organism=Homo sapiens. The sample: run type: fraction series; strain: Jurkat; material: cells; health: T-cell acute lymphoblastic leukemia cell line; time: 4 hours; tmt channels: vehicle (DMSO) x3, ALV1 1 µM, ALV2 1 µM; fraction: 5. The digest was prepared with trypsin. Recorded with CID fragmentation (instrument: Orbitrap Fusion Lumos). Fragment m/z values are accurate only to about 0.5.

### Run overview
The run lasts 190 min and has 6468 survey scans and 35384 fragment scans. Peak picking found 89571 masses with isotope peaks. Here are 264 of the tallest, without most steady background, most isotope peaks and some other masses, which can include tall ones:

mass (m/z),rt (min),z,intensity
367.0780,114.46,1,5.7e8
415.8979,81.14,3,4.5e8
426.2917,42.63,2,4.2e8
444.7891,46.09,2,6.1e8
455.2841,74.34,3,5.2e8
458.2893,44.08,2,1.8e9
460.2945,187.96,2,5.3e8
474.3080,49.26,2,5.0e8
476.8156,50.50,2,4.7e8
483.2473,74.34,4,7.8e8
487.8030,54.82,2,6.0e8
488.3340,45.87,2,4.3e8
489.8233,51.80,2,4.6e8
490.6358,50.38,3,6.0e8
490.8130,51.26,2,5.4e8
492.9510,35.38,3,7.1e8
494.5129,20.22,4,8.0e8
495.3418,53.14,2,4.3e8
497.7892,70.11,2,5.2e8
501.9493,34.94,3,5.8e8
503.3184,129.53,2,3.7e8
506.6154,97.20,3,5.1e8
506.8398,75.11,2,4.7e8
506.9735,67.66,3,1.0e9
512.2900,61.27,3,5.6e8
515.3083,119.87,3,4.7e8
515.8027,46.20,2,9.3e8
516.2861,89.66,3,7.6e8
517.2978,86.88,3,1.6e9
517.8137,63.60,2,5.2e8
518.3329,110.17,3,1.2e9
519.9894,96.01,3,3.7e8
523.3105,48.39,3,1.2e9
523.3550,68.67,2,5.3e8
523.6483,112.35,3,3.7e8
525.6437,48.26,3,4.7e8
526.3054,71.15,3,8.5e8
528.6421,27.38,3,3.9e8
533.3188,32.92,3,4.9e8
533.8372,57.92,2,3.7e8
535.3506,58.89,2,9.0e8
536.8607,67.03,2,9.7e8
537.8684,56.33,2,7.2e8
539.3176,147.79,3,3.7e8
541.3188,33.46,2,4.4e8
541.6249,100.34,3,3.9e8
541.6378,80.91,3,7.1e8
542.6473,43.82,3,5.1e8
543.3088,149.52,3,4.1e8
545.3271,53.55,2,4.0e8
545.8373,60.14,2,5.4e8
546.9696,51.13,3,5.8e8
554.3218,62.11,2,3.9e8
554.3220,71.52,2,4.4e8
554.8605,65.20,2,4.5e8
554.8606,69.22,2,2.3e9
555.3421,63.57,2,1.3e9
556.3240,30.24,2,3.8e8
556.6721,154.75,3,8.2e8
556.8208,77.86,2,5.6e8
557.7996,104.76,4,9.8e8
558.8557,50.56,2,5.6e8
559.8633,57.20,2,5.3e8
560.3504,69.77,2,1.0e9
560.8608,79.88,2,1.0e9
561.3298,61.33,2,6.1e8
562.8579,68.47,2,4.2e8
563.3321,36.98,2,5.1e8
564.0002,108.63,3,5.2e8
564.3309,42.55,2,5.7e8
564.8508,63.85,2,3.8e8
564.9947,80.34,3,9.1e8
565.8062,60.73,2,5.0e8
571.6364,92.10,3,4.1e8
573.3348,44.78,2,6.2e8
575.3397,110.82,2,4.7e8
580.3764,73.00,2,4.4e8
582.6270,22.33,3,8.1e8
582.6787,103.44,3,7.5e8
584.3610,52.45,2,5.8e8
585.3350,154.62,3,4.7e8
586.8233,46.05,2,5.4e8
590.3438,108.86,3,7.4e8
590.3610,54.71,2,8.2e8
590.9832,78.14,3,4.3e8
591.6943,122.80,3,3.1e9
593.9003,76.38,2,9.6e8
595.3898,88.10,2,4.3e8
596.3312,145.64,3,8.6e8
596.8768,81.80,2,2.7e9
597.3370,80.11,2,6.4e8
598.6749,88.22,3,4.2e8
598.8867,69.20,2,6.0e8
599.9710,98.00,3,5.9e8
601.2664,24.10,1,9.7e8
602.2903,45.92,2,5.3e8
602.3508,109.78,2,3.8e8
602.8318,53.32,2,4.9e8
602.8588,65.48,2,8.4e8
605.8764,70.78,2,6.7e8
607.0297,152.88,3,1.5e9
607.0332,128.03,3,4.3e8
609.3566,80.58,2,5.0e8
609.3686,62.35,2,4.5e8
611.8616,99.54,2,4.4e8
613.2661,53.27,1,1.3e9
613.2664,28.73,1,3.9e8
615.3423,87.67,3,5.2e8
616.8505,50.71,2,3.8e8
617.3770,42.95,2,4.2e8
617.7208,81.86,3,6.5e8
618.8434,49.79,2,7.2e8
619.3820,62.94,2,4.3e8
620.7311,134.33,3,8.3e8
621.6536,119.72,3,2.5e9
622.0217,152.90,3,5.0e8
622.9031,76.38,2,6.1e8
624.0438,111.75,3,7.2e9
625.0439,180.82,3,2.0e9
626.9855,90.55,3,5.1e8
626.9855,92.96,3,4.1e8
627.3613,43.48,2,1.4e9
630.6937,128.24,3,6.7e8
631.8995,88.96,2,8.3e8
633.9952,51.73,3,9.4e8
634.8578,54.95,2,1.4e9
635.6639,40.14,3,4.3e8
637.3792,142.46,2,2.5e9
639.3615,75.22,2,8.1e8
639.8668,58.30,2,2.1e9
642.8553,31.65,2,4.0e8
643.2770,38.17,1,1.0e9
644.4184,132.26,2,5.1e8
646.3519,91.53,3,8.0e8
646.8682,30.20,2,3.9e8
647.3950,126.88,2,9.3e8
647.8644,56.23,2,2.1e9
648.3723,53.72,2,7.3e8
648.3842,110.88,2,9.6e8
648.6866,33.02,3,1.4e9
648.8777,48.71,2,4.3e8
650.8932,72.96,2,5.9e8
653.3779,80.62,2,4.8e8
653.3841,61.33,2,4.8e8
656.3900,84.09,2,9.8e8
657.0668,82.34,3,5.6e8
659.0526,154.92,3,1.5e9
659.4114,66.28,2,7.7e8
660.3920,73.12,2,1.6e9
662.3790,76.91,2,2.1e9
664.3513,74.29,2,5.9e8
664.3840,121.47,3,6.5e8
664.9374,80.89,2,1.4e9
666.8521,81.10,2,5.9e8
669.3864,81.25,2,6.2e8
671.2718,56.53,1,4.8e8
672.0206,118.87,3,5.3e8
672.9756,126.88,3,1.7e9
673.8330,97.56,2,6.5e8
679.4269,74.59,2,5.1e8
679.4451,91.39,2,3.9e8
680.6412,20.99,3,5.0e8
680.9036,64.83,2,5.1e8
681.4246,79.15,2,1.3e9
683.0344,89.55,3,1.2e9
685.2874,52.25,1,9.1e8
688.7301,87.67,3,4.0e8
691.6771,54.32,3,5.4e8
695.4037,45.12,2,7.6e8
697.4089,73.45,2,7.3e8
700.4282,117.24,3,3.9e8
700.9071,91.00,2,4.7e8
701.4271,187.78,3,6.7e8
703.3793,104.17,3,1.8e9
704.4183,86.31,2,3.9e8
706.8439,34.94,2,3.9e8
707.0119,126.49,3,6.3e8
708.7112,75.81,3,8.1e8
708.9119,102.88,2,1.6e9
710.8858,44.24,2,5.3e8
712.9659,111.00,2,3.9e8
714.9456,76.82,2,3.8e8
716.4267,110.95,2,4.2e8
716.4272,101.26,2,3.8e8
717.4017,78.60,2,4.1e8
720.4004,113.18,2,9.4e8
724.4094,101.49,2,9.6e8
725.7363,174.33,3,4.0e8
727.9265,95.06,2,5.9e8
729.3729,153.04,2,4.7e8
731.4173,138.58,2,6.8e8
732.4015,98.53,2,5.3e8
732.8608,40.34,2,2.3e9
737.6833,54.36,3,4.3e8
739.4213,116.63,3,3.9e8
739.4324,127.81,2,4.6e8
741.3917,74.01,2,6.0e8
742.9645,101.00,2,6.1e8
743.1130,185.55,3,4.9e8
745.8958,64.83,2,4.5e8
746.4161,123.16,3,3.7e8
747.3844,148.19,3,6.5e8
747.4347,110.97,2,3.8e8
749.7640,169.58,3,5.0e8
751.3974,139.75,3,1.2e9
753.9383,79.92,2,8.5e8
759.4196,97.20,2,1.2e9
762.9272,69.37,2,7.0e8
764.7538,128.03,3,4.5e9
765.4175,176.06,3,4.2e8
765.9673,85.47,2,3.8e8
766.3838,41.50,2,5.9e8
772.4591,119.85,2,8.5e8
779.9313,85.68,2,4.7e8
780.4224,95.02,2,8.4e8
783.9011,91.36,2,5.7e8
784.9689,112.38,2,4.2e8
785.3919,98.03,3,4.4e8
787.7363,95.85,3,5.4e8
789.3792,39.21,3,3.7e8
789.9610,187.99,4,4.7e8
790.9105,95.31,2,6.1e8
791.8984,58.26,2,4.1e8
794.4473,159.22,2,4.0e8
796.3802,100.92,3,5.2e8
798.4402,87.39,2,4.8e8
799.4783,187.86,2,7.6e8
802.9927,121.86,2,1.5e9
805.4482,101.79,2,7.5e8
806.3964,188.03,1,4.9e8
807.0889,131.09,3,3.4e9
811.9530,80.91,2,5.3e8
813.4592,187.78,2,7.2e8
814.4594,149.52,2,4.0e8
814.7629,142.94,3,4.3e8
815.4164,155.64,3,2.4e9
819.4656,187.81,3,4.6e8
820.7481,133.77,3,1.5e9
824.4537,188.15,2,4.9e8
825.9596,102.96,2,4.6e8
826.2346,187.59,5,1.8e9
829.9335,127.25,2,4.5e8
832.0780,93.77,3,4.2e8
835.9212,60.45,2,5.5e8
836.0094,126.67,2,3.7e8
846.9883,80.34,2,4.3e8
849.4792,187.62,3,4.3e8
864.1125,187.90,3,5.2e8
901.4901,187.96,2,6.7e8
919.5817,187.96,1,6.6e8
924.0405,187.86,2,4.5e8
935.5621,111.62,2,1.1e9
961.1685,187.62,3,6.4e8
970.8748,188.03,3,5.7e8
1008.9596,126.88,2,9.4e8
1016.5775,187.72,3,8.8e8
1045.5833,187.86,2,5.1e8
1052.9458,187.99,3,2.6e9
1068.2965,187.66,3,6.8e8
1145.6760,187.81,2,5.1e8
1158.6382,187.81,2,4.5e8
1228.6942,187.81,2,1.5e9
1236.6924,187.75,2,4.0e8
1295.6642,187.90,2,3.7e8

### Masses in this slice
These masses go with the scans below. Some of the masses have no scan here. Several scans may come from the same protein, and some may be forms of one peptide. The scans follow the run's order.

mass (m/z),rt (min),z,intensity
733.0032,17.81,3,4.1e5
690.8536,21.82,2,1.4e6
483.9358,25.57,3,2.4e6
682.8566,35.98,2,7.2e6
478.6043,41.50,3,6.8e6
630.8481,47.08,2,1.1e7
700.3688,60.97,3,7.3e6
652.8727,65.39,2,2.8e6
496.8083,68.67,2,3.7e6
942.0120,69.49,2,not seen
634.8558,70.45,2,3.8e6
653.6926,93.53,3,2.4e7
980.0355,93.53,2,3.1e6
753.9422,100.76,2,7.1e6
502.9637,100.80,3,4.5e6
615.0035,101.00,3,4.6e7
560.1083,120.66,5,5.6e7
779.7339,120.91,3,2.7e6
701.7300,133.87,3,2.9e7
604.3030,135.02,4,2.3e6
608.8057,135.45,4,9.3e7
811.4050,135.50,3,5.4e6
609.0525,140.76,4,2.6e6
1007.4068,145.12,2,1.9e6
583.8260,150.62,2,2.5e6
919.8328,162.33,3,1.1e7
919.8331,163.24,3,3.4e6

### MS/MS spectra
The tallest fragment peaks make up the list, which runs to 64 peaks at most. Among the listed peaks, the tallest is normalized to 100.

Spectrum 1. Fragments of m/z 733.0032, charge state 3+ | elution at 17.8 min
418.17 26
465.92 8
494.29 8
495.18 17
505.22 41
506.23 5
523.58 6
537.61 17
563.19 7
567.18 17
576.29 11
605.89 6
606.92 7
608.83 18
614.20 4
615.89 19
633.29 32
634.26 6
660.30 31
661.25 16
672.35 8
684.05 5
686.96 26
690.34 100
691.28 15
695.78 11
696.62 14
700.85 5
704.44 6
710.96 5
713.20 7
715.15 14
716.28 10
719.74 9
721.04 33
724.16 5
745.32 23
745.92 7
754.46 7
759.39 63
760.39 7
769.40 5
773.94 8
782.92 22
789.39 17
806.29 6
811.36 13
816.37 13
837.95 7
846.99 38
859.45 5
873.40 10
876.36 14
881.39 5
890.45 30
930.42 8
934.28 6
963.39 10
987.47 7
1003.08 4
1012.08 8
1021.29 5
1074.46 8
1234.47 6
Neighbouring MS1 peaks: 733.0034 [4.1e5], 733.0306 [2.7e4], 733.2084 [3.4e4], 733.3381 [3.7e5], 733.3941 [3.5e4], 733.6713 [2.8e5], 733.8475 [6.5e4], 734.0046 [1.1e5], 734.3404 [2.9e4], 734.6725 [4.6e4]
Annotation: y4 = 418.17, y5 +S = 505.22, y6 +A = 576.29, y7 +G = 633.29, y8 +G = 690.34, y9 +V = 789.39, y10 +S = 876.36, y11 +S = 963.39, y13 2+ +SC(+57.02) = 605.89, y17 2+ = 719.74, y18 2+ +V = 769.40, b5 = 660.30, b6 +V = 759.39, b7 +G = 816.37, b8 +G = 873.40, b9 +G = 930.42, b10 +G = 987.47, b11 +S = 1074.46, b11 2+ = 537.61, b12 +C(+57.02) = 1234.47, b15 2+ +SSV = 754.46, b16 2+ +G = 782.92, b17 2+ +G = 811.36, b18 2+ +A = 846.99, b19 2+ +S = 890.45, b22 2+ +GGE = 1012.08, y8-H2O = 672.35, y10-NH3 = 859.45, b12-H2O 2+ = 608.83, b14-H2O 2+ = 695.78, b15-H2O 2+ = 745.32, b16-H2O 2+ = 773.94, b18-H2O 2+ = 837.95, b19-H2O 2+ = 881.39, y5 iso1 = 506.23
Best match: (+229.16)-GGC(+57.02)GVVGGGGSC(+57.02)SSVGGASGGER (prob. 99%)
Protein: Zinc finger protein 609 (ZNF609, O15014)

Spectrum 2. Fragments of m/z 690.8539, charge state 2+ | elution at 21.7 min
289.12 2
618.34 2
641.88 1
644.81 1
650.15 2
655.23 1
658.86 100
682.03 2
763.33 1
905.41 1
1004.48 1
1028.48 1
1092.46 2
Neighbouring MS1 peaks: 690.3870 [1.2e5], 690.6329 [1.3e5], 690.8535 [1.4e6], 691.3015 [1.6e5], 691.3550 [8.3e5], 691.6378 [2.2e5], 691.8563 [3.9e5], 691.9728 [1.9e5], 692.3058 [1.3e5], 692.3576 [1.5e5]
Annotation: y2 +NR = 289.12, b5 = 763.33, b8 +ISE = 1092.46, precursor-H2O 2+ = 682.03
Best match: (+229.16)-M(+15.99)VSAEISENR (prob. 90%)
Protein: Splicing regulator SDE2 (SDE2, Q6IQ49)

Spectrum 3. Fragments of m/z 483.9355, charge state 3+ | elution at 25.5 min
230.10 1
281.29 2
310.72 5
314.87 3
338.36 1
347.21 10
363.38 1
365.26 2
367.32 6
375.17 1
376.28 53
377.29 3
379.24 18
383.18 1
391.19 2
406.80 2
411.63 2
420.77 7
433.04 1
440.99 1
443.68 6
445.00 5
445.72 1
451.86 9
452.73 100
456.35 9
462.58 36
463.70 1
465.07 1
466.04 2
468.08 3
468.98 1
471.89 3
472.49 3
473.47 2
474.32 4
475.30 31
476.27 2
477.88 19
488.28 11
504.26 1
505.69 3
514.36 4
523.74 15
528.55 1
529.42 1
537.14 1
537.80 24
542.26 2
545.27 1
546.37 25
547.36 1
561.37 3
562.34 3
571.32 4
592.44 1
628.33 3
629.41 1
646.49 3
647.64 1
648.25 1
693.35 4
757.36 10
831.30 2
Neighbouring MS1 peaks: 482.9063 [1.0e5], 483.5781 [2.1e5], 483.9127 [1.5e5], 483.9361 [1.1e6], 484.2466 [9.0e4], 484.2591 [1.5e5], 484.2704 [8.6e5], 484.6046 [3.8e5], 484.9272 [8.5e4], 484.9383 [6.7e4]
Annotation: y1 +K(+229.16) = 376.28, y2 +V = 475.30, y3 +A = 546.37, y4 +M(+15.99) = 693.35, y4 2+ = 347.21, y5 2+ +E = 411.63, y8 2+ +FGG = 542.26, b1 +(+229.16)-H = 367.32, b2 +F = 514.36, b3 +G = 571.32, b4 +G = 628.33, b4 2+ = 314.87, b5 +E = 757.36, b5 2+ = 379.24, b6 2+ +M(+15.99) = 452.73, b7 2+ +A = 488.28, b8 2+ +V = 537.80, b6-H2O 2+ = 443.68, precursor-H2O 3+ = 477.88, y1 iso1 = 377.29, y2 iso1 = 476.27, y3 iso1 = 547.36, b4 iso1 = 629.41
Best match: (+229.16)-HFGGEM(+15.99)AVK(+229.16) (prob. 99%)
Protein: TATA-binding protein-associated factor 172 (BTAF1, O14981)

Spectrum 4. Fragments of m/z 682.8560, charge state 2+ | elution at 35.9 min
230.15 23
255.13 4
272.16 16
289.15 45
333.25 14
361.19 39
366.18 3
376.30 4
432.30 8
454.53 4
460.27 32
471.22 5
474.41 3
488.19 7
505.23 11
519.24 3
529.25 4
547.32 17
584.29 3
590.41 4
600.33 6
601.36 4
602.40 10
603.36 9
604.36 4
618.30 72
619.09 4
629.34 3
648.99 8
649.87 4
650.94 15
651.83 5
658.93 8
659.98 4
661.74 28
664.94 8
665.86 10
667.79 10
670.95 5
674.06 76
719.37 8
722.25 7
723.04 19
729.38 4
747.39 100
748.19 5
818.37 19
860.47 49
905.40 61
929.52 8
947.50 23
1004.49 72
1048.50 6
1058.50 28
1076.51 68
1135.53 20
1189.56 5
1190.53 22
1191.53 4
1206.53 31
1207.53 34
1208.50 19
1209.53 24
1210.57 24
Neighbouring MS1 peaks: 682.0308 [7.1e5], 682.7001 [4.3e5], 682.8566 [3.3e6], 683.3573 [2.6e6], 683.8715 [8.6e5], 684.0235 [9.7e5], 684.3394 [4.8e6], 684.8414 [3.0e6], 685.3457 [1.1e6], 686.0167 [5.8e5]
Annotation: y2 +NR = 289.15, y4 +SE = 505.23, y6 +EI = 747.39, y7 +A = 818.37, y8 +S = 905.40, y9 +V = 1004.49, b1 +(+229.16)-M = 361.19, b2 +V = 460.27, b3 +S = 547.32, b6 +AEI = 860.47, b7 +S = 947.50, b8 +E = 1076.51, b9 +N = 1190.53, y2-NH3 = 272.16, y4-NH3 = 488.19, b3-H2O = 529.25, b7-H2O = 929.52, b8-H2O = 1058.50, a1 = 333.25, a2 = 432.30, a3 = 519.24, a4 = 590.41, a5 = 719.37, a8 = 1048.50, y5 or b4 = 618.30, precursor-H2O 2+ = 674.06, b9 iso1 = 1191.53
Best match: (+229.16)-MVSAEISENR (prob. 99%)
Protein: Splicing regulator SDE2 (SDE2, Q6IQ49)

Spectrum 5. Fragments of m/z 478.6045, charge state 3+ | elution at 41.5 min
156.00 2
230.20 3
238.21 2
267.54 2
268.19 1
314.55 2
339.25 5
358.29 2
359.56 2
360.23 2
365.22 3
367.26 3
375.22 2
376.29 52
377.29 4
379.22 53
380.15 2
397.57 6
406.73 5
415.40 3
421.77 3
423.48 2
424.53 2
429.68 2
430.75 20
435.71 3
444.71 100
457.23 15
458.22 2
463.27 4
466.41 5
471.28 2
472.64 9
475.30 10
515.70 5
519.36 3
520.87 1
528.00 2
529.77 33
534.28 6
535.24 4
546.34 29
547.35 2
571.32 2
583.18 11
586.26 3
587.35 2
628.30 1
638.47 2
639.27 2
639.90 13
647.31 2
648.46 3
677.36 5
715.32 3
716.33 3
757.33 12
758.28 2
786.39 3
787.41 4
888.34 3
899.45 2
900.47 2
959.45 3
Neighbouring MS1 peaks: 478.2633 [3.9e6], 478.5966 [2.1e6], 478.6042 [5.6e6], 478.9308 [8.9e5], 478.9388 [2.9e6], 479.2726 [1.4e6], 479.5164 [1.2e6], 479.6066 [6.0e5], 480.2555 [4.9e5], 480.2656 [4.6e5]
Compared with scan 3, the neutral mass is about 15.99 Da lighter. Recurring here: that scan's b1, b4, b5, b5 2+, y1, y2 and y3. Moved by the same mass, divided by the ion's charge: that scan's b6 2+ to 444.71, b8 2+ to 529.77, y4 to 677.36, y8 2+ to 534.28.
Annotation: y1 +K(+229.16) = 376.29, y2 +V = 475.30, y3 +A = 546.34, y4 +M = 677.36, y8 2+ = 534.28, b1 +(+229.16)-H = 367.26, b4 +FGG = 628.30, b5 +E = 757.33, b5 2+ = 379.22, b6 +M = 888.34, b6 2+ = 444.71, b7 +A = 959.45, b8 2+ +V = 529.77, y2-H2O = 457.23, b6-H2O 2+ = 435.71, precursor-H2O 3+ = 472.64, y1 iso1 = 377.29, y2-H2O iso1 = 458.22, y3 iso1 = 547.35, b5 iso1 = 758.28
Best match: (+229.16)-HFGGEMAVK(+229.16) (prob. 99%)
Protein: TATA-binding protein-associated factor 172 (BTAF1, O14981)

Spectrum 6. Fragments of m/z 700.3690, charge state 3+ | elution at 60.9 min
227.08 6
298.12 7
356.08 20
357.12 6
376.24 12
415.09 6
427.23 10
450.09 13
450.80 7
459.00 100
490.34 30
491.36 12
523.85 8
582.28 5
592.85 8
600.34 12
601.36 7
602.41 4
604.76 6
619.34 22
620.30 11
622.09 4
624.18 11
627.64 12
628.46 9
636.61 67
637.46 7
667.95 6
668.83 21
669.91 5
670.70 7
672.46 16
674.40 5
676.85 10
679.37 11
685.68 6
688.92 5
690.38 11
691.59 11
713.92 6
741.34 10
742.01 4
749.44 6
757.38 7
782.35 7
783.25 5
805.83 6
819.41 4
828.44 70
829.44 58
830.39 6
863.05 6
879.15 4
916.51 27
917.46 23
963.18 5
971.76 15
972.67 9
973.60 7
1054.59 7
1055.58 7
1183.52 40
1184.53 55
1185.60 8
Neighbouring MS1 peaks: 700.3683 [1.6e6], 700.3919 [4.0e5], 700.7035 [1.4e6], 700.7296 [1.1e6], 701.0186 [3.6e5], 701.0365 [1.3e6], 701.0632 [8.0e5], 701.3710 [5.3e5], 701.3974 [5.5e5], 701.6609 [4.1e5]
Annotation: y1 +K(+229.16) = 376.24, y2 +N = 490.34, y3 +E = 619.34, y4 +A = 690.38, y5 +E = 819.41, y6 +P = 916.51, y6 2+ = 459.00, y9 2+ +PEE = 636.61, b3 +(+229.16)-QLE = 600.34, b5 +VE = 828.44, b7 +PE = 1054.59, b8 +E = 1183.52, y4-H2O = 672.46, b3-H2O = 582.28, b11 2+ or y11-H2O 2+ = 741.34, y2 iso1 = 491.36, y3 iso1 = 620.30
Best match: (+229.16)-QLEVEPEEPEAENK(+229.16) (prob. 99%)
Protein: Lon protease homolog, mitochondrial (LONP1, P36776)

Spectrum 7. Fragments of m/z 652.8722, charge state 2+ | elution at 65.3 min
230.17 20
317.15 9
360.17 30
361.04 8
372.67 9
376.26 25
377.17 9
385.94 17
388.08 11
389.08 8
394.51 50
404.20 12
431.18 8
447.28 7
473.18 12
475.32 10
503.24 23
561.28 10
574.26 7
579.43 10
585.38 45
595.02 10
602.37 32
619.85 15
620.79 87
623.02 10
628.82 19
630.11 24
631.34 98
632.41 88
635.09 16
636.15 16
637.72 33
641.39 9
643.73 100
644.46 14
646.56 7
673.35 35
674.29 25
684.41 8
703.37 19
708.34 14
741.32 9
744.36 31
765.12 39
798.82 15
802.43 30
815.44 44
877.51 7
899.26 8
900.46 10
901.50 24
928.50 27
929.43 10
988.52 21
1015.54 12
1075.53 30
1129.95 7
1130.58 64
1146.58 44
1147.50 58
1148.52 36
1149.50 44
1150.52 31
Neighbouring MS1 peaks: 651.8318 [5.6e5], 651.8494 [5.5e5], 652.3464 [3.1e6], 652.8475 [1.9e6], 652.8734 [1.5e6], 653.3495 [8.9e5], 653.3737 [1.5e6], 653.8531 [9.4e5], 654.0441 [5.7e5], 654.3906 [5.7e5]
Annotation: y3 +SDR = 377.17, y5 +AL = 561.28, y7 +AA = 703.37, y8 +V = 802.43, y9 +V = 901.50, y10 +S = 988.52, b1 +(+229.16)-S = 317.15, b2 +S = 404.20, b3 +V = 503.24, b4 +V = 602.37, b5 +A = 673.35, b6 +A = 744.36, b7 +A = 815.44, b8 +L = 928.50, b9 +S = 1015.54, b10 +D = 1130.58, y3-NH3 = 360.17, y4-NH3 = 473.18, a2 = 376.26, a3 = 475.32, a4 = 574.26, precursor-H2O 2+ = 643.73, y3-NH3 iso1 = 361.04, b8 iso1 = 929.43
Best match: (+229.16)-SSVVAAALSDR (prob. 99%)
Protein: Fanconi anemia group B protein (FANCB, Q8NB91)

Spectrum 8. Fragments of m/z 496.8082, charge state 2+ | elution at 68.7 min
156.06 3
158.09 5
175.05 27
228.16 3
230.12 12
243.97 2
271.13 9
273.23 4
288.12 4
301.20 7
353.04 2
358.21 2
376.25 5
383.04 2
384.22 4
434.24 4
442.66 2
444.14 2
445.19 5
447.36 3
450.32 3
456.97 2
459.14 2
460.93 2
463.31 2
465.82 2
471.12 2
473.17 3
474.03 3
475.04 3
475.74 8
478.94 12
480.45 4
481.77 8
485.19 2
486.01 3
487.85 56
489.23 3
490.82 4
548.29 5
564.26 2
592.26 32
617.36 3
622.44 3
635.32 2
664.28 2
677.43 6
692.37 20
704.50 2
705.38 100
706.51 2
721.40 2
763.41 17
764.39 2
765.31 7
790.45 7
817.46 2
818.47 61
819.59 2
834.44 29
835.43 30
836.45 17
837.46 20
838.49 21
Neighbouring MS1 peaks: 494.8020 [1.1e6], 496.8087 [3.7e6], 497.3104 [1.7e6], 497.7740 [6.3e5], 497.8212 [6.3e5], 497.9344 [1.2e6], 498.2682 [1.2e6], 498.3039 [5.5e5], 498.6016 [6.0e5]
Annotation: y1 +R = 175.05, y2 +I = 288.12, y4 +FL = 548.29, y5 +S = 635.32, y6 +G = 692.37, b1 +(+229.16)-A = 301.20, b2 +G = 358.21, b3 +S = 445.19, b4 +F = 592.26, b5 +L = 705.38, b6 +I = 818.47, y1-NH3 = 158.09, y2-NH3 = 271.13, y3-NH3 = 384.22, y5-H2O = 617.36, a1 = 273.23, a6 = 790.45, precursor-H2O 2+ = 487.85, b5 iso1 = 706.51, b6 iso1 = 819.59
Best match: (+229.16)-AGSFLIR (prob. 99%)
Protein: Tyrosine-protein kinase Blk (BLK, P51451)

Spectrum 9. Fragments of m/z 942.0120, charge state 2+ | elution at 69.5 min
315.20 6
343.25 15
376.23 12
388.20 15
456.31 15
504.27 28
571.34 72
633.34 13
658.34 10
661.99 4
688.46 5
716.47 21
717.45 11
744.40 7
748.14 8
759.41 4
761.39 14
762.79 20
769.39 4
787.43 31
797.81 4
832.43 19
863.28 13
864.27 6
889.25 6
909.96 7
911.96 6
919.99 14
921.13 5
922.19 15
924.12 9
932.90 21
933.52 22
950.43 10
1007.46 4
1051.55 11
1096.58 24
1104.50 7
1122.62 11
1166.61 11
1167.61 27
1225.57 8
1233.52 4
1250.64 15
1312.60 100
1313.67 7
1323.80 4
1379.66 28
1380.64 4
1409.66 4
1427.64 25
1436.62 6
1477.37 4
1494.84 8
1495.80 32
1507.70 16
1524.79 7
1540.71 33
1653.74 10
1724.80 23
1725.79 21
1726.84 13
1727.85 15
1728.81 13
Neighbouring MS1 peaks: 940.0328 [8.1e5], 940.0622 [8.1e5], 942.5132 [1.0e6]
Annotation: y1 +K(+229.16) = 376.23, y3 +GA = 504.27, y4 +E = 633.34, y5 +Q = 761.39, y6 +A = 832.43, y7 +T = 933.52, y8 +Y = 1096.58, y9 +E = 1225.57, y10 +S = 1312.60, y11 +D = 1427.64, y12 +I = 1540.71, b1 +(+229.16)-I = 343.25, b2 +I = 456.31, b3 +D = 571.34, b4 +S = 658.34, b5 +E = 787.43, b6 +Y = 950.43, b7 +T = 1051.55, b8 +A = 1122.62, b9 +Q = 1250.64, b10 +E = 1379.66, b11 +G = 1436.62, b12 +A = 1507.70, y5-NH3 = 744.40, y11-H2O = 1409.66, b5-H2O = 769.39, b8-H2O = 1104.50, b9-NH3 = 1233.52, a1 = 315.20, a5 = 759.41, precursor-H2O 2+ = 932.90, y10 iso1 = 1313.67, b10 iso1 = 1380.64
Best match: (+229.16)-IIDSEYTAQEGAK(+229.16) (prob. 99%)
Protein: Tyrosine-protein kinase Blk (BLK, P51451)

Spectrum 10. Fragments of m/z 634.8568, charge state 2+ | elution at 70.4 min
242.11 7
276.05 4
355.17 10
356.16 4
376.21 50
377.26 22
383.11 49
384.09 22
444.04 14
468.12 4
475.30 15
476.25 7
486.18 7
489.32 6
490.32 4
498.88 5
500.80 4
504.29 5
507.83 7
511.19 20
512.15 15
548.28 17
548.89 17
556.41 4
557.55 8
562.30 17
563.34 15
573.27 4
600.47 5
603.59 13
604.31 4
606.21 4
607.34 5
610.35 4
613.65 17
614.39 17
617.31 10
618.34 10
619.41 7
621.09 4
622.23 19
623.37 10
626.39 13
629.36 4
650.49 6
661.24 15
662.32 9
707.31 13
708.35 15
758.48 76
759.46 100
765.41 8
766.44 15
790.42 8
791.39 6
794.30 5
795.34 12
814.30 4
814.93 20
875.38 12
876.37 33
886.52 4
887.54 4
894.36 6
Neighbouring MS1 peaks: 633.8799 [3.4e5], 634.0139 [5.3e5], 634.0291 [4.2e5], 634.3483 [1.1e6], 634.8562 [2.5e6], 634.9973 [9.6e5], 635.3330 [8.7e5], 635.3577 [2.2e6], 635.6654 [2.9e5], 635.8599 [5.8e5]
Annotation: none made
Best match: unidentified

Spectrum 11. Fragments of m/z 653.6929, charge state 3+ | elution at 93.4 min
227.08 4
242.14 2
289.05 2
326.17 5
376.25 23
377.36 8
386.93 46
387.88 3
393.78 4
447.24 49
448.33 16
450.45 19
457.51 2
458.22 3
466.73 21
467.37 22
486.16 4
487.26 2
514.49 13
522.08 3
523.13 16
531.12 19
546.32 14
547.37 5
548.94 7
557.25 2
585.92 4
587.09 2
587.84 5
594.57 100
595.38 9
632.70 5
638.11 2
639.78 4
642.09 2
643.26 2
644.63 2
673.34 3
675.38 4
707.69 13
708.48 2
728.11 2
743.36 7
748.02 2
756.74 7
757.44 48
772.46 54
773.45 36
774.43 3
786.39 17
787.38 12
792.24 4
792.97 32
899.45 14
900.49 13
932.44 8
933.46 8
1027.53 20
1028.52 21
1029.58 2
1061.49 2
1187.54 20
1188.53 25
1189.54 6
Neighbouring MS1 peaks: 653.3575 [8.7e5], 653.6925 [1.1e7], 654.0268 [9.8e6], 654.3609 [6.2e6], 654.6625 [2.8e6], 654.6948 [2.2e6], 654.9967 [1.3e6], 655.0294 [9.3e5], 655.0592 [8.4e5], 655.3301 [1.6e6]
Annotation: y1 +K(+229.16) = 376.25, y2 +A = 447.24, y3 +V = 546.32, y4 +E = 675.38, y5 +P = 772.46, y5 2+ = 386.93, y6 +C(+57.02) = 932.44, y6 2+ = 466.73, b5 = 673.34, b6 +L = 786.39, b7 +L = 899.45, b7 2+ = 450.45, b8 +Q = 1027.53, b8 2+ = 514.49, b9 +C(+57.02) = 1187.54, b9 2+ = 594.57, b11 2+ +PE = 707.69, b12-H2O 2+ = 748.02, y7 2+ or a3 = 531.12, y1 iso1 = 377.36, y2 iso1 = 448.33, y3 iso1 = 547.37
Best match: (+229.16)-EEAGGLLQC(+57.02)PEVAK(+229.16) (prob. 99%)
Protein: Retinoic acid-induced protein 1 (RAI1, Q7Z5J4)

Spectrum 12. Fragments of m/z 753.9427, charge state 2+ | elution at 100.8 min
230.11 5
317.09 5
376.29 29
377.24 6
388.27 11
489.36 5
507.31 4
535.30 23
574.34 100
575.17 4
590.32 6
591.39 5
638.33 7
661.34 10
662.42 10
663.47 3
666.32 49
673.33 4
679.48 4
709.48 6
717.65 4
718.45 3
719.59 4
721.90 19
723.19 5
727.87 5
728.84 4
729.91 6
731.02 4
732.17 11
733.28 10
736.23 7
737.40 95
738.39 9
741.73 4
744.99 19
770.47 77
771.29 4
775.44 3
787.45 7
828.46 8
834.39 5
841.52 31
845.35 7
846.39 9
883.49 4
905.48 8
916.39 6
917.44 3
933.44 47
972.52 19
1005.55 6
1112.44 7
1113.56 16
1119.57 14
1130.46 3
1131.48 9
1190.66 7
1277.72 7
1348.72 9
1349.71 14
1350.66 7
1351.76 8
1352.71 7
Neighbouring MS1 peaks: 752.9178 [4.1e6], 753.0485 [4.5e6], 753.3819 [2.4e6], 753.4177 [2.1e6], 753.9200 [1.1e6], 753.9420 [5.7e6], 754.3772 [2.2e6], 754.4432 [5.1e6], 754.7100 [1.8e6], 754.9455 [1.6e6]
Annotation: y1 +K(+229.16) = 376.29, y3 +PT = 574.34, y4 +V = 673.33, y5 +P = 770.47, y6 +A = 841.52, y7 +M = 972.52, y8 +F = 1119.57, y9 +A = 1190.66, b1 +(+229.16)-S = 317.09, b2 +A = 388.27, b3 +F = 535.30, b4 +M = 666.32, b5 +A = 737.40, b6 +P = 834.39, b7 +V = 933.44, b9 +PT = 1131.48, b9-H2O = 1113.56, a3 = 507.31, a4 = 638.33, a7 = 905.48, precursor-H2O 2+ = 744.99, y1 iso1 = 377.24, y3 iso1 = 575.17, b5 iso1 = 738.39, y5 iso1 = 771.29
Best match: (+229.16)-SAFMAPVPTK(+229.16) (prob. 99%)
Protein: Retinoic acid-induced protein 1 (RAI1, Q7Z5J4)

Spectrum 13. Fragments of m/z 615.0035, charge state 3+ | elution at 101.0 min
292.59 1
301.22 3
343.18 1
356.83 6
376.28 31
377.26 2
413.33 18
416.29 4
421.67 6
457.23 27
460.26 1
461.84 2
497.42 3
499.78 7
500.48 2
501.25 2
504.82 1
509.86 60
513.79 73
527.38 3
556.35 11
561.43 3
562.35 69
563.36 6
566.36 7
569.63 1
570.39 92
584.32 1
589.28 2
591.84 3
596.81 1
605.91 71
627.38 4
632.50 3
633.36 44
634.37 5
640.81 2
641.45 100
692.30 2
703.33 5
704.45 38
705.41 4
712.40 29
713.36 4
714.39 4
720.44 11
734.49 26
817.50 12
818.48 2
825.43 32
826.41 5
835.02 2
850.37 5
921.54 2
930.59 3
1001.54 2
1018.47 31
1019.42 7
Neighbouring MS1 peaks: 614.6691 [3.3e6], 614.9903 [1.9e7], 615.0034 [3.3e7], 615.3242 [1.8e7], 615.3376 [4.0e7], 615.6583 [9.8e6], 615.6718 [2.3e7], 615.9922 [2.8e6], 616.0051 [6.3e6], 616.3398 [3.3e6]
Annotation: y1 +K(+229.16) = 376.28, y2 +W = 562.35, y3 +A = 633.36, y4 +A = 704.45, y5 +L = 817.50, y6 +L = 930.59, y7 +A = 1001.54, y7 2+ = 501.25, b1 +(+229.16)-A = 301.22, b2 +D = 416.29, b5 2+ +C(+57.02)HE = 421.67, b6 2+ +A = 457.23, b7 2+ +L = 513.79, b8 2+ +L = 570.39, b9 2+ +A = 605.91, b10 2+ +A = 641.45, b11 2+ +W = 734.49, y1 iso1 = 377.26, y2 iso1 = 563.36, y5 iso1 = 818.48
Best match: (+229.16)-ADC(+57.02)HEALLAAWK(+229.16) (prob. 99%)
Protein: Probable ATP-dependent RNA helicase DHX37 (DHX37, Q8IY37)

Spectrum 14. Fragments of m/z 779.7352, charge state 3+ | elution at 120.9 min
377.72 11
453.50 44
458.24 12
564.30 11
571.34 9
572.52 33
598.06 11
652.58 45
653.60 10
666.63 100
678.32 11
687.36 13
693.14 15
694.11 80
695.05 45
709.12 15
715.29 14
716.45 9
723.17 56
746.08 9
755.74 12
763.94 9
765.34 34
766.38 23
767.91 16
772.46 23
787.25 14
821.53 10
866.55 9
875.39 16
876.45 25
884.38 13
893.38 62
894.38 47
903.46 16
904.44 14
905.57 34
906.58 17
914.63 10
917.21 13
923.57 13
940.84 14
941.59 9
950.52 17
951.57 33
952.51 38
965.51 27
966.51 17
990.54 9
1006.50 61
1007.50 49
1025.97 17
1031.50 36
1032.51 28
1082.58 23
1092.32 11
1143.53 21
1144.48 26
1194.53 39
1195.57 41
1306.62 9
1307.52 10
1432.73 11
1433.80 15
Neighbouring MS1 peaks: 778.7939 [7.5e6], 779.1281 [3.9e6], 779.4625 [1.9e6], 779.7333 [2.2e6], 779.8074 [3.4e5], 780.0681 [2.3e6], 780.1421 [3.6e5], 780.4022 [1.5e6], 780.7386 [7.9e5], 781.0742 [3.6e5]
Annotation: y4 = 564.30, y5 +N = 678.32, y6 +S = 765.34, y7 +Q = 893.38, y8 +L = 1006.50, y9 +H = 1143.53, y9 2+ = 572.52, y10 +Y = 1306.62, y15 2+ = 884.38, y16 2+ +L = 940.84, b2 +(+229.16)-EV = 458.24, b3 +L = 571.34, b5 +GS = 715.29, b6 +G = 772.46, b7 +M = 903.46, b8 +Q = 1031.50, b9 +Y = 1194.53, b9 2+ = 598.06, b10 2+ +H = 666.63, b11 2+ +L = 723.17, b16 2+ = 1025.97, b13-H2O 2+ = 821.53, a5 = 687.36, y8 iso1 = 1007.50, b8 iso1 = 1032.51
Best match: (+229.16)-EVLGSGMQYHLQSNEFLR (prob. 99%)
Protein: Interferon-related developmental regulator 1 (IFRD1, O00458)

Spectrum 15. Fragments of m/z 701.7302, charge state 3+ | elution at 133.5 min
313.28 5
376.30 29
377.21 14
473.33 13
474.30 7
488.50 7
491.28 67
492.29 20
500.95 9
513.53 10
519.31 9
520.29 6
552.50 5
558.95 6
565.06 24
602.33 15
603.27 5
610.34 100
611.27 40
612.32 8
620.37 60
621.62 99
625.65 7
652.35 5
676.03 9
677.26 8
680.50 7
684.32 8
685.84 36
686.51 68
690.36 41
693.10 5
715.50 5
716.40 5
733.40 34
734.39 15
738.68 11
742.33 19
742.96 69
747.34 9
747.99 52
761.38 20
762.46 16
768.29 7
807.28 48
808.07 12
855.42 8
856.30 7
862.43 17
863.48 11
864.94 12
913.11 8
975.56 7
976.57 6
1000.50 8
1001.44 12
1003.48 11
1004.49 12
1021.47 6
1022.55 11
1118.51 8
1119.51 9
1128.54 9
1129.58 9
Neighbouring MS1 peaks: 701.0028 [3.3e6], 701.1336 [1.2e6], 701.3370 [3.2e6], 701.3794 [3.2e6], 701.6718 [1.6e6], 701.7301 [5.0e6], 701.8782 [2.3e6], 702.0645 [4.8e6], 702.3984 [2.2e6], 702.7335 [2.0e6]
Annotation: y1 +K(+229.16) = 376.30, y2 +D = 491.28, y3 +E = 620.37, y4 +L = 733.40, y5 +E = 862.43, y6 +L = 975.56, y6 2+ = 488.50, y7 2+ +Q = 552.50, y11 2+ = 747.34, b4 = 610.34, b8 = 1000.50, b8 2+ = 500.95, b9 +Q = 1128.54, b9 2+ = 565.06, b10 2+ +L = 621.62, b11 2+ +E = 685.84, b12 2+ +L = 742.33, b13 2+ +E = 807.28, b14 2+ +D = 864.94, y2-H2O = 473.33, y4-H2O = 715.50, b14-H2O 2+ = 855.42, y3-H2O or y8 2+ = 602.33, y2 iso1 = 492.29, b4 iso1 = 611.27, y4 iso1 = 734.39, y5 iso1 = 863.48
Best match: (+229.16)-GPPEPPPVQLELEDK(+229.16) (prob. 99%)
Protein: Probable ATP-dependent RNA helicase DHX37 (DHX37, Q8IY37)

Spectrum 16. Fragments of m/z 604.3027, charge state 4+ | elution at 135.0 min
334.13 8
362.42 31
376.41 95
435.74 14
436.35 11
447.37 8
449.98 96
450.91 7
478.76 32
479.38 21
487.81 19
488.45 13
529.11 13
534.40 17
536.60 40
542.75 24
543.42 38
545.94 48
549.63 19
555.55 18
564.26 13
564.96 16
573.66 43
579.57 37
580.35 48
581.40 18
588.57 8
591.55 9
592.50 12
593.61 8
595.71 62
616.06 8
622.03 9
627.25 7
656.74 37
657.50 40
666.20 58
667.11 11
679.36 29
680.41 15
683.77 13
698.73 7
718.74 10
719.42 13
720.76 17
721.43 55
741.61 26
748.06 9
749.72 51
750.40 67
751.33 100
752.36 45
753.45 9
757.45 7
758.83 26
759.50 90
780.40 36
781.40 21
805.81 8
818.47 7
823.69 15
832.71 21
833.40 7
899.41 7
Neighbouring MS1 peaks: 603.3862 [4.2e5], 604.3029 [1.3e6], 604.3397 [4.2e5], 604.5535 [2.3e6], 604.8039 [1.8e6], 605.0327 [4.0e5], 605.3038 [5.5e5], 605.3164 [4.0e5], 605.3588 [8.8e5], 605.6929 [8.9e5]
Annotation: y4 = 580.35, y5 +V = 679.36, y6 +T = 780.40, y8 2+ +GH = 487.81, y11 2+ +LNE = 666.20, y12 2+ +W = 758.83, y13 2+ +F = 832.71, y13 3+ = 555.55, b4 = 751.33, b4 2+ = 376.41, b5 2+ +F = 449.98, b6 2+ +W = 542.75, b9 2+ +LNE = 720.76, b10 2+ +G = 749.72, b12 3+ +HT = 579.57, y7-H2O = 899.41, y4 iso1 = 581.40, y5 iso1 = 680.41, b4 iso1 = 752.36, y6 iso1 = 781.40
Best match: (+229.16)-TWD(-18.01)HFWLNEGHTVYLER (prob. 50%) / (+229.16)-T(-18.01)WDHFWLNEGHTVYLER (prob. 35%)
These differ only in where the modification sits.
Protein: Leukotriene A-4 hydrolase (LTA4H, P09960)

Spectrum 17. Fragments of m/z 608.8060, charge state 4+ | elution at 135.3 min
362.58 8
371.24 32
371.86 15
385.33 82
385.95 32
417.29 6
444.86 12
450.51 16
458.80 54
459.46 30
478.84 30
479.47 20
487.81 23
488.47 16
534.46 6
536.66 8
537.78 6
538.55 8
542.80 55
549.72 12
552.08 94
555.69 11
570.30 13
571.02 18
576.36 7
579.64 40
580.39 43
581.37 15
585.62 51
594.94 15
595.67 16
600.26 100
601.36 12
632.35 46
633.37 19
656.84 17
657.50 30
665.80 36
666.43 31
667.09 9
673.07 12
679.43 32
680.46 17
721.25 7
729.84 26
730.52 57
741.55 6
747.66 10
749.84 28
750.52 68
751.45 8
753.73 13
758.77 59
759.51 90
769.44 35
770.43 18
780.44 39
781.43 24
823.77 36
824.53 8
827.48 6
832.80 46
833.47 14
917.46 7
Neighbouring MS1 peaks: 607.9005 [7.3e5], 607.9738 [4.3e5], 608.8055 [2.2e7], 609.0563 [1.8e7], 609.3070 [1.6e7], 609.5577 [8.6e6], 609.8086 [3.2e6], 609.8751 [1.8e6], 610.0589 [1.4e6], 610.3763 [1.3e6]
Annotation: y3 +LER = 417.29, y4 +Y = 580.39, y5 +V = 679.43, y6 +T = 780.44, y7 +H = 917.46, y8 2+ +G = 487.81, y13 2+ = 832.80, b3 +(+229.16)-TWD = 632.35, b4 +H = 769.44, b4 2+ = 385.33, b5 2+ +F = 458.80, b9 2+ = 729.84, b12 3+ +GHT = 585.62, y11 2+ or b8 2+ = 665.80, b10 2+ or y12 2+ = 758.77, y4 iso1 = 581.37, b3 iso1 = 633.37, y5 iso1 = 680.46, b4 iso1 = 770.43, y6 iso1 = 781.43
Best match: (+229.16)-TWDHFWLNEGHTVYLER (prob. 99%)
Protein: Leukotriene A-4 hydrolase (LTA4H, P09960)

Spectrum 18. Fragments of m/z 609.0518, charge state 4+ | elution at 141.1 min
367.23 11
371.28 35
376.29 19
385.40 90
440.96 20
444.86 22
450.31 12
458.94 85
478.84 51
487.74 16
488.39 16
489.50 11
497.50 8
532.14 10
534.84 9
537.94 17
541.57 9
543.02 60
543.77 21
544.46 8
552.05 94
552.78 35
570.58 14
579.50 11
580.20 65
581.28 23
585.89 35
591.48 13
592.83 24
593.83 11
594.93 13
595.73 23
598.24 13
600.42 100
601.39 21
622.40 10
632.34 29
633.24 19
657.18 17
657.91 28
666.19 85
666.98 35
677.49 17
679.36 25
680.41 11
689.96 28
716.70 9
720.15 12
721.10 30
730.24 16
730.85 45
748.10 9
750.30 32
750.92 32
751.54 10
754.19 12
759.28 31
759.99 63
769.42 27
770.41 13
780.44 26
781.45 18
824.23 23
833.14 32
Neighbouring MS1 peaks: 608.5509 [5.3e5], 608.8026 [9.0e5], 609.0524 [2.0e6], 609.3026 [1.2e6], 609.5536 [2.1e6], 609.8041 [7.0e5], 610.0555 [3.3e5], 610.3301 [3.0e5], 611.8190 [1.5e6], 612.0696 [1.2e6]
Annotation: y4 = 580.20, y5 +V = 679.36, y6 +T = 780.44, y8 2+ +GH = 487.74, y9 2+ +E = 552.78, y13 2+ = 833.14, b3 +(+229.16)-TWD = 632.34, b4 +H = 769.42, b4 2+ = 385.40, b5 2+ +F = 458.94, b12 3+ = 585.89, b8 2+ or y11 2+ = 666.19, y12 2+ or b10 2+ = 759.28, y4 iso1 = 581.28, y5 iso1 = 680.41, b4 iso1 = 770.41
Best match: (+229.16)-TWDHFWLN(+0.98)EGHTVYLER (prob. 45%) / another sequence or form (prob. 55%)
Protein: Leukotriene A-4 hydrolase (LTA4H, P09960), if the peptide is right

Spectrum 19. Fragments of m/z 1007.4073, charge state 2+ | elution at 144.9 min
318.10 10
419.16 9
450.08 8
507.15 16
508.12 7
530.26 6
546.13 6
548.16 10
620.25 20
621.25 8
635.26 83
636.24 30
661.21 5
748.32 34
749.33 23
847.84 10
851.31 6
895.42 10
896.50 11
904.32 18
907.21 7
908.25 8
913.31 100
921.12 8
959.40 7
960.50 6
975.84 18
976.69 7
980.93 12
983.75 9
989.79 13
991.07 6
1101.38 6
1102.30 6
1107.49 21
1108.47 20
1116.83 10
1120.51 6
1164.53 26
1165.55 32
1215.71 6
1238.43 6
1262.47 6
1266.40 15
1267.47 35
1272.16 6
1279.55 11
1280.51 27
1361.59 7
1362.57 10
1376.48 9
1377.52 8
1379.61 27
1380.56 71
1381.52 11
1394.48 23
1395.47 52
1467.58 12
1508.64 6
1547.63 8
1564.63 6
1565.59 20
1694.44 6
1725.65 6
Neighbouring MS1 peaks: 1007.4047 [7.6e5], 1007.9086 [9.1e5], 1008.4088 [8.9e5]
Annotation: y3 +EDR = 419.16, y4 +E = 548.16, y5 +S = 635.26, y6 +L = 748.32, y7 +F = 895.42, y9 +PD = 1107.49, y10 +G = 1164.53, y11 +D = 1279.55, y12 +D = 1394.48, y14 +GL = 1564.63, y15 2+ +E = 847.84, y16 2+ +M(+15.99) = 921.12, b3 +(+42.01)-MM(+15.99)E = 450.08, b4 +G = 507.15, b5 +L = 620.25, b8 +DDG = 907.21, b11 +PDF = 1266.40, b12 +L = 1379.61, y4-H2O = 530.26, y11-NH3 = 1262.47, y12-H2O = 1376.48, y14-NH3 = 1547.63, b10-H2O = 1101.38, b12-H2O = 1361.59, a11 = 1238.43, b4 iso1 = 508.12, b5 iso1 = 621.25, y5 iso1 = 636.24
Best match: (+42.01)-MM(+15.99)EGLDDGPDFLSEEDR (prob. 70%) / (+42.01)-M(+15.99)MEGLDDGPDFLSEEDR (prob. 30%)
These differ only in where the modification sits.
Protein: Sorting nexin-6 (SNX6, Q9UNH7)

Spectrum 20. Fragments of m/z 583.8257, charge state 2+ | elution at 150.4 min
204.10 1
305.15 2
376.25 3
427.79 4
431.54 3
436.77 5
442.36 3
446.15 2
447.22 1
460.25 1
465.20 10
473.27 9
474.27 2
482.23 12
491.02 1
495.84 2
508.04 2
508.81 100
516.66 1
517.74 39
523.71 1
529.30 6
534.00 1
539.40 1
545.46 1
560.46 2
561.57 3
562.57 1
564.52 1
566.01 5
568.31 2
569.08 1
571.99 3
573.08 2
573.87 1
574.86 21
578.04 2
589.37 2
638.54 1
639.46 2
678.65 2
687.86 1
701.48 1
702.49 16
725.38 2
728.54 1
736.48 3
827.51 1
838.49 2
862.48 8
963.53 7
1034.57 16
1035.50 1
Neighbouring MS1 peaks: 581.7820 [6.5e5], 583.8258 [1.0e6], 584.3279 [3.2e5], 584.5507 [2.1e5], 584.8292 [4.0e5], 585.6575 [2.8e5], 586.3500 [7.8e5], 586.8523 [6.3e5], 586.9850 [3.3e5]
Annotation: y3 +TAN = 305.15, y4 +C(+57.02) = 465.20, b2 +(+229.16)-VL = 442.36, b4 +FI = 702.49, b5 +C(+57.02) = 862.48, b6 +T = 963.53, b7 +A = 1034.57, precursor-H2O 2+ = 574.86, b7 iso1 = 1035.50
Best match: (+229.16)-VLFIC(+57.02)TAN (prob. 99%)
Protein: Lon protease homolog, mitochondrial (LONP1, P36776)

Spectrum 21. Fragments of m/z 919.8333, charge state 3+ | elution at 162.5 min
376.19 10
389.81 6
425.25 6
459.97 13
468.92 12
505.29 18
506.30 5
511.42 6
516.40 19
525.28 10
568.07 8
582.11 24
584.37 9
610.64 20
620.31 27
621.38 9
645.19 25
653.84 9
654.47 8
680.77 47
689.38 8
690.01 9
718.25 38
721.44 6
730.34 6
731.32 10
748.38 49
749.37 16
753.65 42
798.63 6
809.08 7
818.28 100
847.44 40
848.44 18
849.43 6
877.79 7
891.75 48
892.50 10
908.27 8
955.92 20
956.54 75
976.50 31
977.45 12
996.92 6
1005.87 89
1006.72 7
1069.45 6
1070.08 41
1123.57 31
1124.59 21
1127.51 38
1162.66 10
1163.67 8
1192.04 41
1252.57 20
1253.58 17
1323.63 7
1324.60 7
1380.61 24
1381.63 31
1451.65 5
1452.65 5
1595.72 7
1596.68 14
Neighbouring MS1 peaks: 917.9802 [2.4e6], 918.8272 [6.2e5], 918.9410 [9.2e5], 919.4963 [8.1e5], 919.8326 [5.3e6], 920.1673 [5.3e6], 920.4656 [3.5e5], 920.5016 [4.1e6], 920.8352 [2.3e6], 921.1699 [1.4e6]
Annotation: y1 +K(+229.16) = 376.19, y2 +E = 505.29, y3 +D = 620.31, y4 +Q = 748.38, y5 +V = 847.44, y6 +E = 976.50, y7 +F = 1123.57, y8 +E = 1252.57, y9 +A = 1323.63, y10 +G = 1380.61, y11 +A = 1451.65, y13 +GS = 1595.72, y13 2+ = 798.63, b3 +(+229.16)-LLQ = 584.37, b4 +H = 721.44, b5 2+ +G = 389.81, b6 2+ +A = 425.25, b7 2+ +S = 468.92, b8 2+ +L = 525.28, b9 +L = 1162.66, b9 2+ = 582.11, b10 2+ +G = 610.64, b11 2+ +S = 653.84, b12 2+ +A = 689.38, b13 2+ +G = 718.25, b14 2+ +A = 753.65, b15 2+ +E = 818.28, b16 2+ +F = 891.75, b17 2+ +E = 955.92, b18 2+ +V = 1005.87, b19 2+ +Q = 1069.45, b20 2+ +D = 1127.51, b21 2+ +E = 1192.04, y4-H2O = 730.34, y4-NH3 = 731.32, b15-H2O 2+ = 809.08, y2 iso1 = 506.30, y3 iso1 = 621.38, y4 iso1 = 749.37, y5 iso1 = 848.44, y6 iso1 = 977.45, y7 iso1 = 1124.59, b9 iso1 = 1163.67, y8 iso1 = 1253.58, y11 iso1 = 1452.65
Best match: (+229.16)-LLQHGASLLGSAGAEFEVQDEK(+229.16) (prob. 99%)
Protein: TATA-binding protein-associated factor 172 (BTAF1, O14981)

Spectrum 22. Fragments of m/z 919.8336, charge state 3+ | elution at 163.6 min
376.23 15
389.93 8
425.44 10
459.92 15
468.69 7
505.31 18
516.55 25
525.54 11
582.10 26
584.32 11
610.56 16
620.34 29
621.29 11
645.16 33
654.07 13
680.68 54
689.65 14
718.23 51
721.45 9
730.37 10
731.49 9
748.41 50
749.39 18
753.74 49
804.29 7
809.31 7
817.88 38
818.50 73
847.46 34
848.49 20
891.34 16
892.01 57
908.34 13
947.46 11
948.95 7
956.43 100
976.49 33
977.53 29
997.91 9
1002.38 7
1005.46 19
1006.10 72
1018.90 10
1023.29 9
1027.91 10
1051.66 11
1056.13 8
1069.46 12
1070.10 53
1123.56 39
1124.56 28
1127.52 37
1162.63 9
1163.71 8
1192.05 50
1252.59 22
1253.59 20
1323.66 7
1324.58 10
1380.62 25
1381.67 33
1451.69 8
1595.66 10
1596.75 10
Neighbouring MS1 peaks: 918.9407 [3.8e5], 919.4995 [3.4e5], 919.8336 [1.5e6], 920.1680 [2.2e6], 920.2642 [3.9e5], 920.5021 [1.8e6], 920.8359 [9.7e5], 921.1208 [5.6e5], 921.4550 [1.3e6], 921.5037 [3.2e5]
Same precursor as scan 21. Recurring here: scan 21's y5, y6, y7, y8, y9, y10, y11 and y13.
Annotation: y1 +K(+229.16) = 376.23, y2 +E = 505.31, y3 +D = 620.34, y4 +Q = 748.41, y5 +V = 847.46, y6 +E = 976.49, y7 +F = 1123.56, y8 +E = 1252.59, y9 +A = 1323.66, y10 +G = 1380.62, y11 +A = 1451.69, y13 +GS = 1595.66, y18 2+ = 1018.90, b3 +(+229.16)-LLQ = 584.32, b4 +H = 721.45, b5 2+ +G = 389.93, b6 2+ +A = 425.44, b7 2+ +S = 468.69, b8 2+ +L = 525.54, b9 +L = 1162.63, b9 2+ = 582.10, b10 2+ +G = 610.56, b11 2+ +S = 654.07, b12 2+ +A = 689.65, b13 2+ +G = 718.23, b14 2+ +A = 753.74, b15 2+ +E = 817.88, b16 2+ +F = 891.34, b17 2+ +E = 956.43, b18 2+ +V = 1005.46, b19 2+ +Q = 1069.46, b20 2+ +D = 1127.52, b21 2+ +E = 1192.05, y4-H2O = 730.37, b17-NH3 2+ or b17-H2O 2+ = 947.46, y3 iso1 = 621.29, y4 iso1 = 749.39, y5 iso1 = 848.49, y7 iso1 = 1124.56, b9 iso1 = 1163.71, y8 iso1 = 1253.59, y13 iso1 = 1596.75
Best match: (+229.16)-LLQHGASLLGSAGAEFEVQDEK(+229.16) (prob. 99%)
Protein: TATA-binding protein-associated factor 172 (BTAF1, O14981)

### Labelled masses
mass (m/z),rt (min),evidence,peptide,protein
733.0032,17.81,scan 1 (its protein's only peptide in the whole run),(+229.16)-GGC(+57.02)GVVGGGGSC(+57.02)SSVGGASGGER,ZNF609 (rests on one peptide)
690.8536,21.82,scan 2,(+229.16)-M(+15.99)VSAEISENR,SDE2
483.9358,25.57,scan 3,(+229.16)-HFGGEM(+15.99)AVK(+229.16),BTAF1
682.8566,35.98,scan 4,(+229.16)-MVSAEISENR,SDE2
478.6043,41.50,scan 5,(+229.16)-HFGGEMAVK(+229.16),BTAF1
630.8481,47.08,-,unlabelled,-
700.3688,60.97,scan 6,(+229.16)-QLEVEPEEPEAENK(+229.16),LONP1
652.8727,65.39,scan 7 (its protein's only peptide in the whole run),(+229.16)-SSVVAAALSDR,FANCB (rests on one peptide)
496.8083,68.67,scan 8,(+229.16)-AGSFLIR,BLK
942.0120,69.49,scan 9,(+229.16)-IIDSEYTAQEGAK(+229.16),BLK
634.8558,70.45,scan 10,unlabelled,-
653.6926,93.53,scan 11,(+229.16)-EEAGGLLQC(+57.02)PEVAK(+229.16),RAI1
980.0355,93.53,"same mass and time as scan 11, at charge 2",(+229.16)-EEAGGLLQC(+57.02)PEVAK(+229.16),RAI1
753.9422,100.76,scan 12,(+229.16)-SAFMAPVPTK(+229.16),RAI1
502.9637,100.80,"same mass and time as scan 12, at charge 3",(+229.16)-SAFMAPVPTK(+229.16),RAI1
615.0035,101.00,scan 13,(+229.16)-ADC(+57.02)HEALLAAWK(+229.16),DHX37
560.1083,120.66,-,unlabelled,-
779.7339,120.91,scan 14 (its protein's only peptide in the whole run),(+229.16)-EVLGSGMQYHLQSNEFLR,IFRD1 (rests on one peptide)
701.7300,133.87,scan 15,(+229.16)-GPPEPPPVQLELEDK(+229.16),DHX37
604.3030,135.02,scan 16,(+229.16)-TWD(-18.01)HFWLNEGHTVYLER (site uncertain),LTA4H
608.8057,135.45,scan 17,(+229.16)-TWDHFWLNEGHTVYLER,LTA4H
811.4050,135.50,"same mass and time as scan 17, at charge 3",(+229.16)-TWDHFWLNEGHTVYLER,LTA4H
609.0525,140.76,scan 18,(+229.16)-TWDHFWLN(+0.98)EGHTVYLER (only a guess),"LTA4H, if the peptide is right"
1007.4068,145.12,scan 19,(+42.01)-MM(+15.99)EGLDDGPDFLSEEDR (site uncertain),SNX6
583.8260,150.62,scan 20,(+229.16)-VLFIC(+57.02)TAN,LONP1
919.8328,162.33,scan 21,(+229.16)-LLQHGASLLGSAGAEFEVQDEK(+229.16),BTAF1
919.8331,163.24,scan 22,(+229.16)-LLQHGASLLGSAGAEFEVQDEK(+229.16),BTAF1

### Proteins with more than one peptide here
- Scans 3, 5, 21 and 22: 2 peptides of TATA-binding protein-associated factor 172 (BTAF1, O14981). These scans cover residues 111-132 and 1037-1045 of its 1849 residues.
- Scans 6 and 20: 2 peptides of Lon protease homolog, mitochondrial (LONP1, P36776). These scans cover residues 219-232 and 633-640 of its 959 residues.
- Scans 8 and 9: 2 peptides of Tyrosine-protein kinase Blk (BLK, P51451). These scans cover residues 145-151 and 384-396 of its 505 residues.
- Scans 11 and 12: 2 peptides of Retinoic acid-induced protein 1 (RAI1, Q7Z5J4). These scans cover residues 820-833 and 1226-1235 of its 1906 residues.
- Scans 13 and 15: 2 peptides of Probable ATP-dependent RNA helicase DHX37 (DHX37, Q8IY37). These scans cover residues 23-37 and 1114-1125 of its 1157 residues.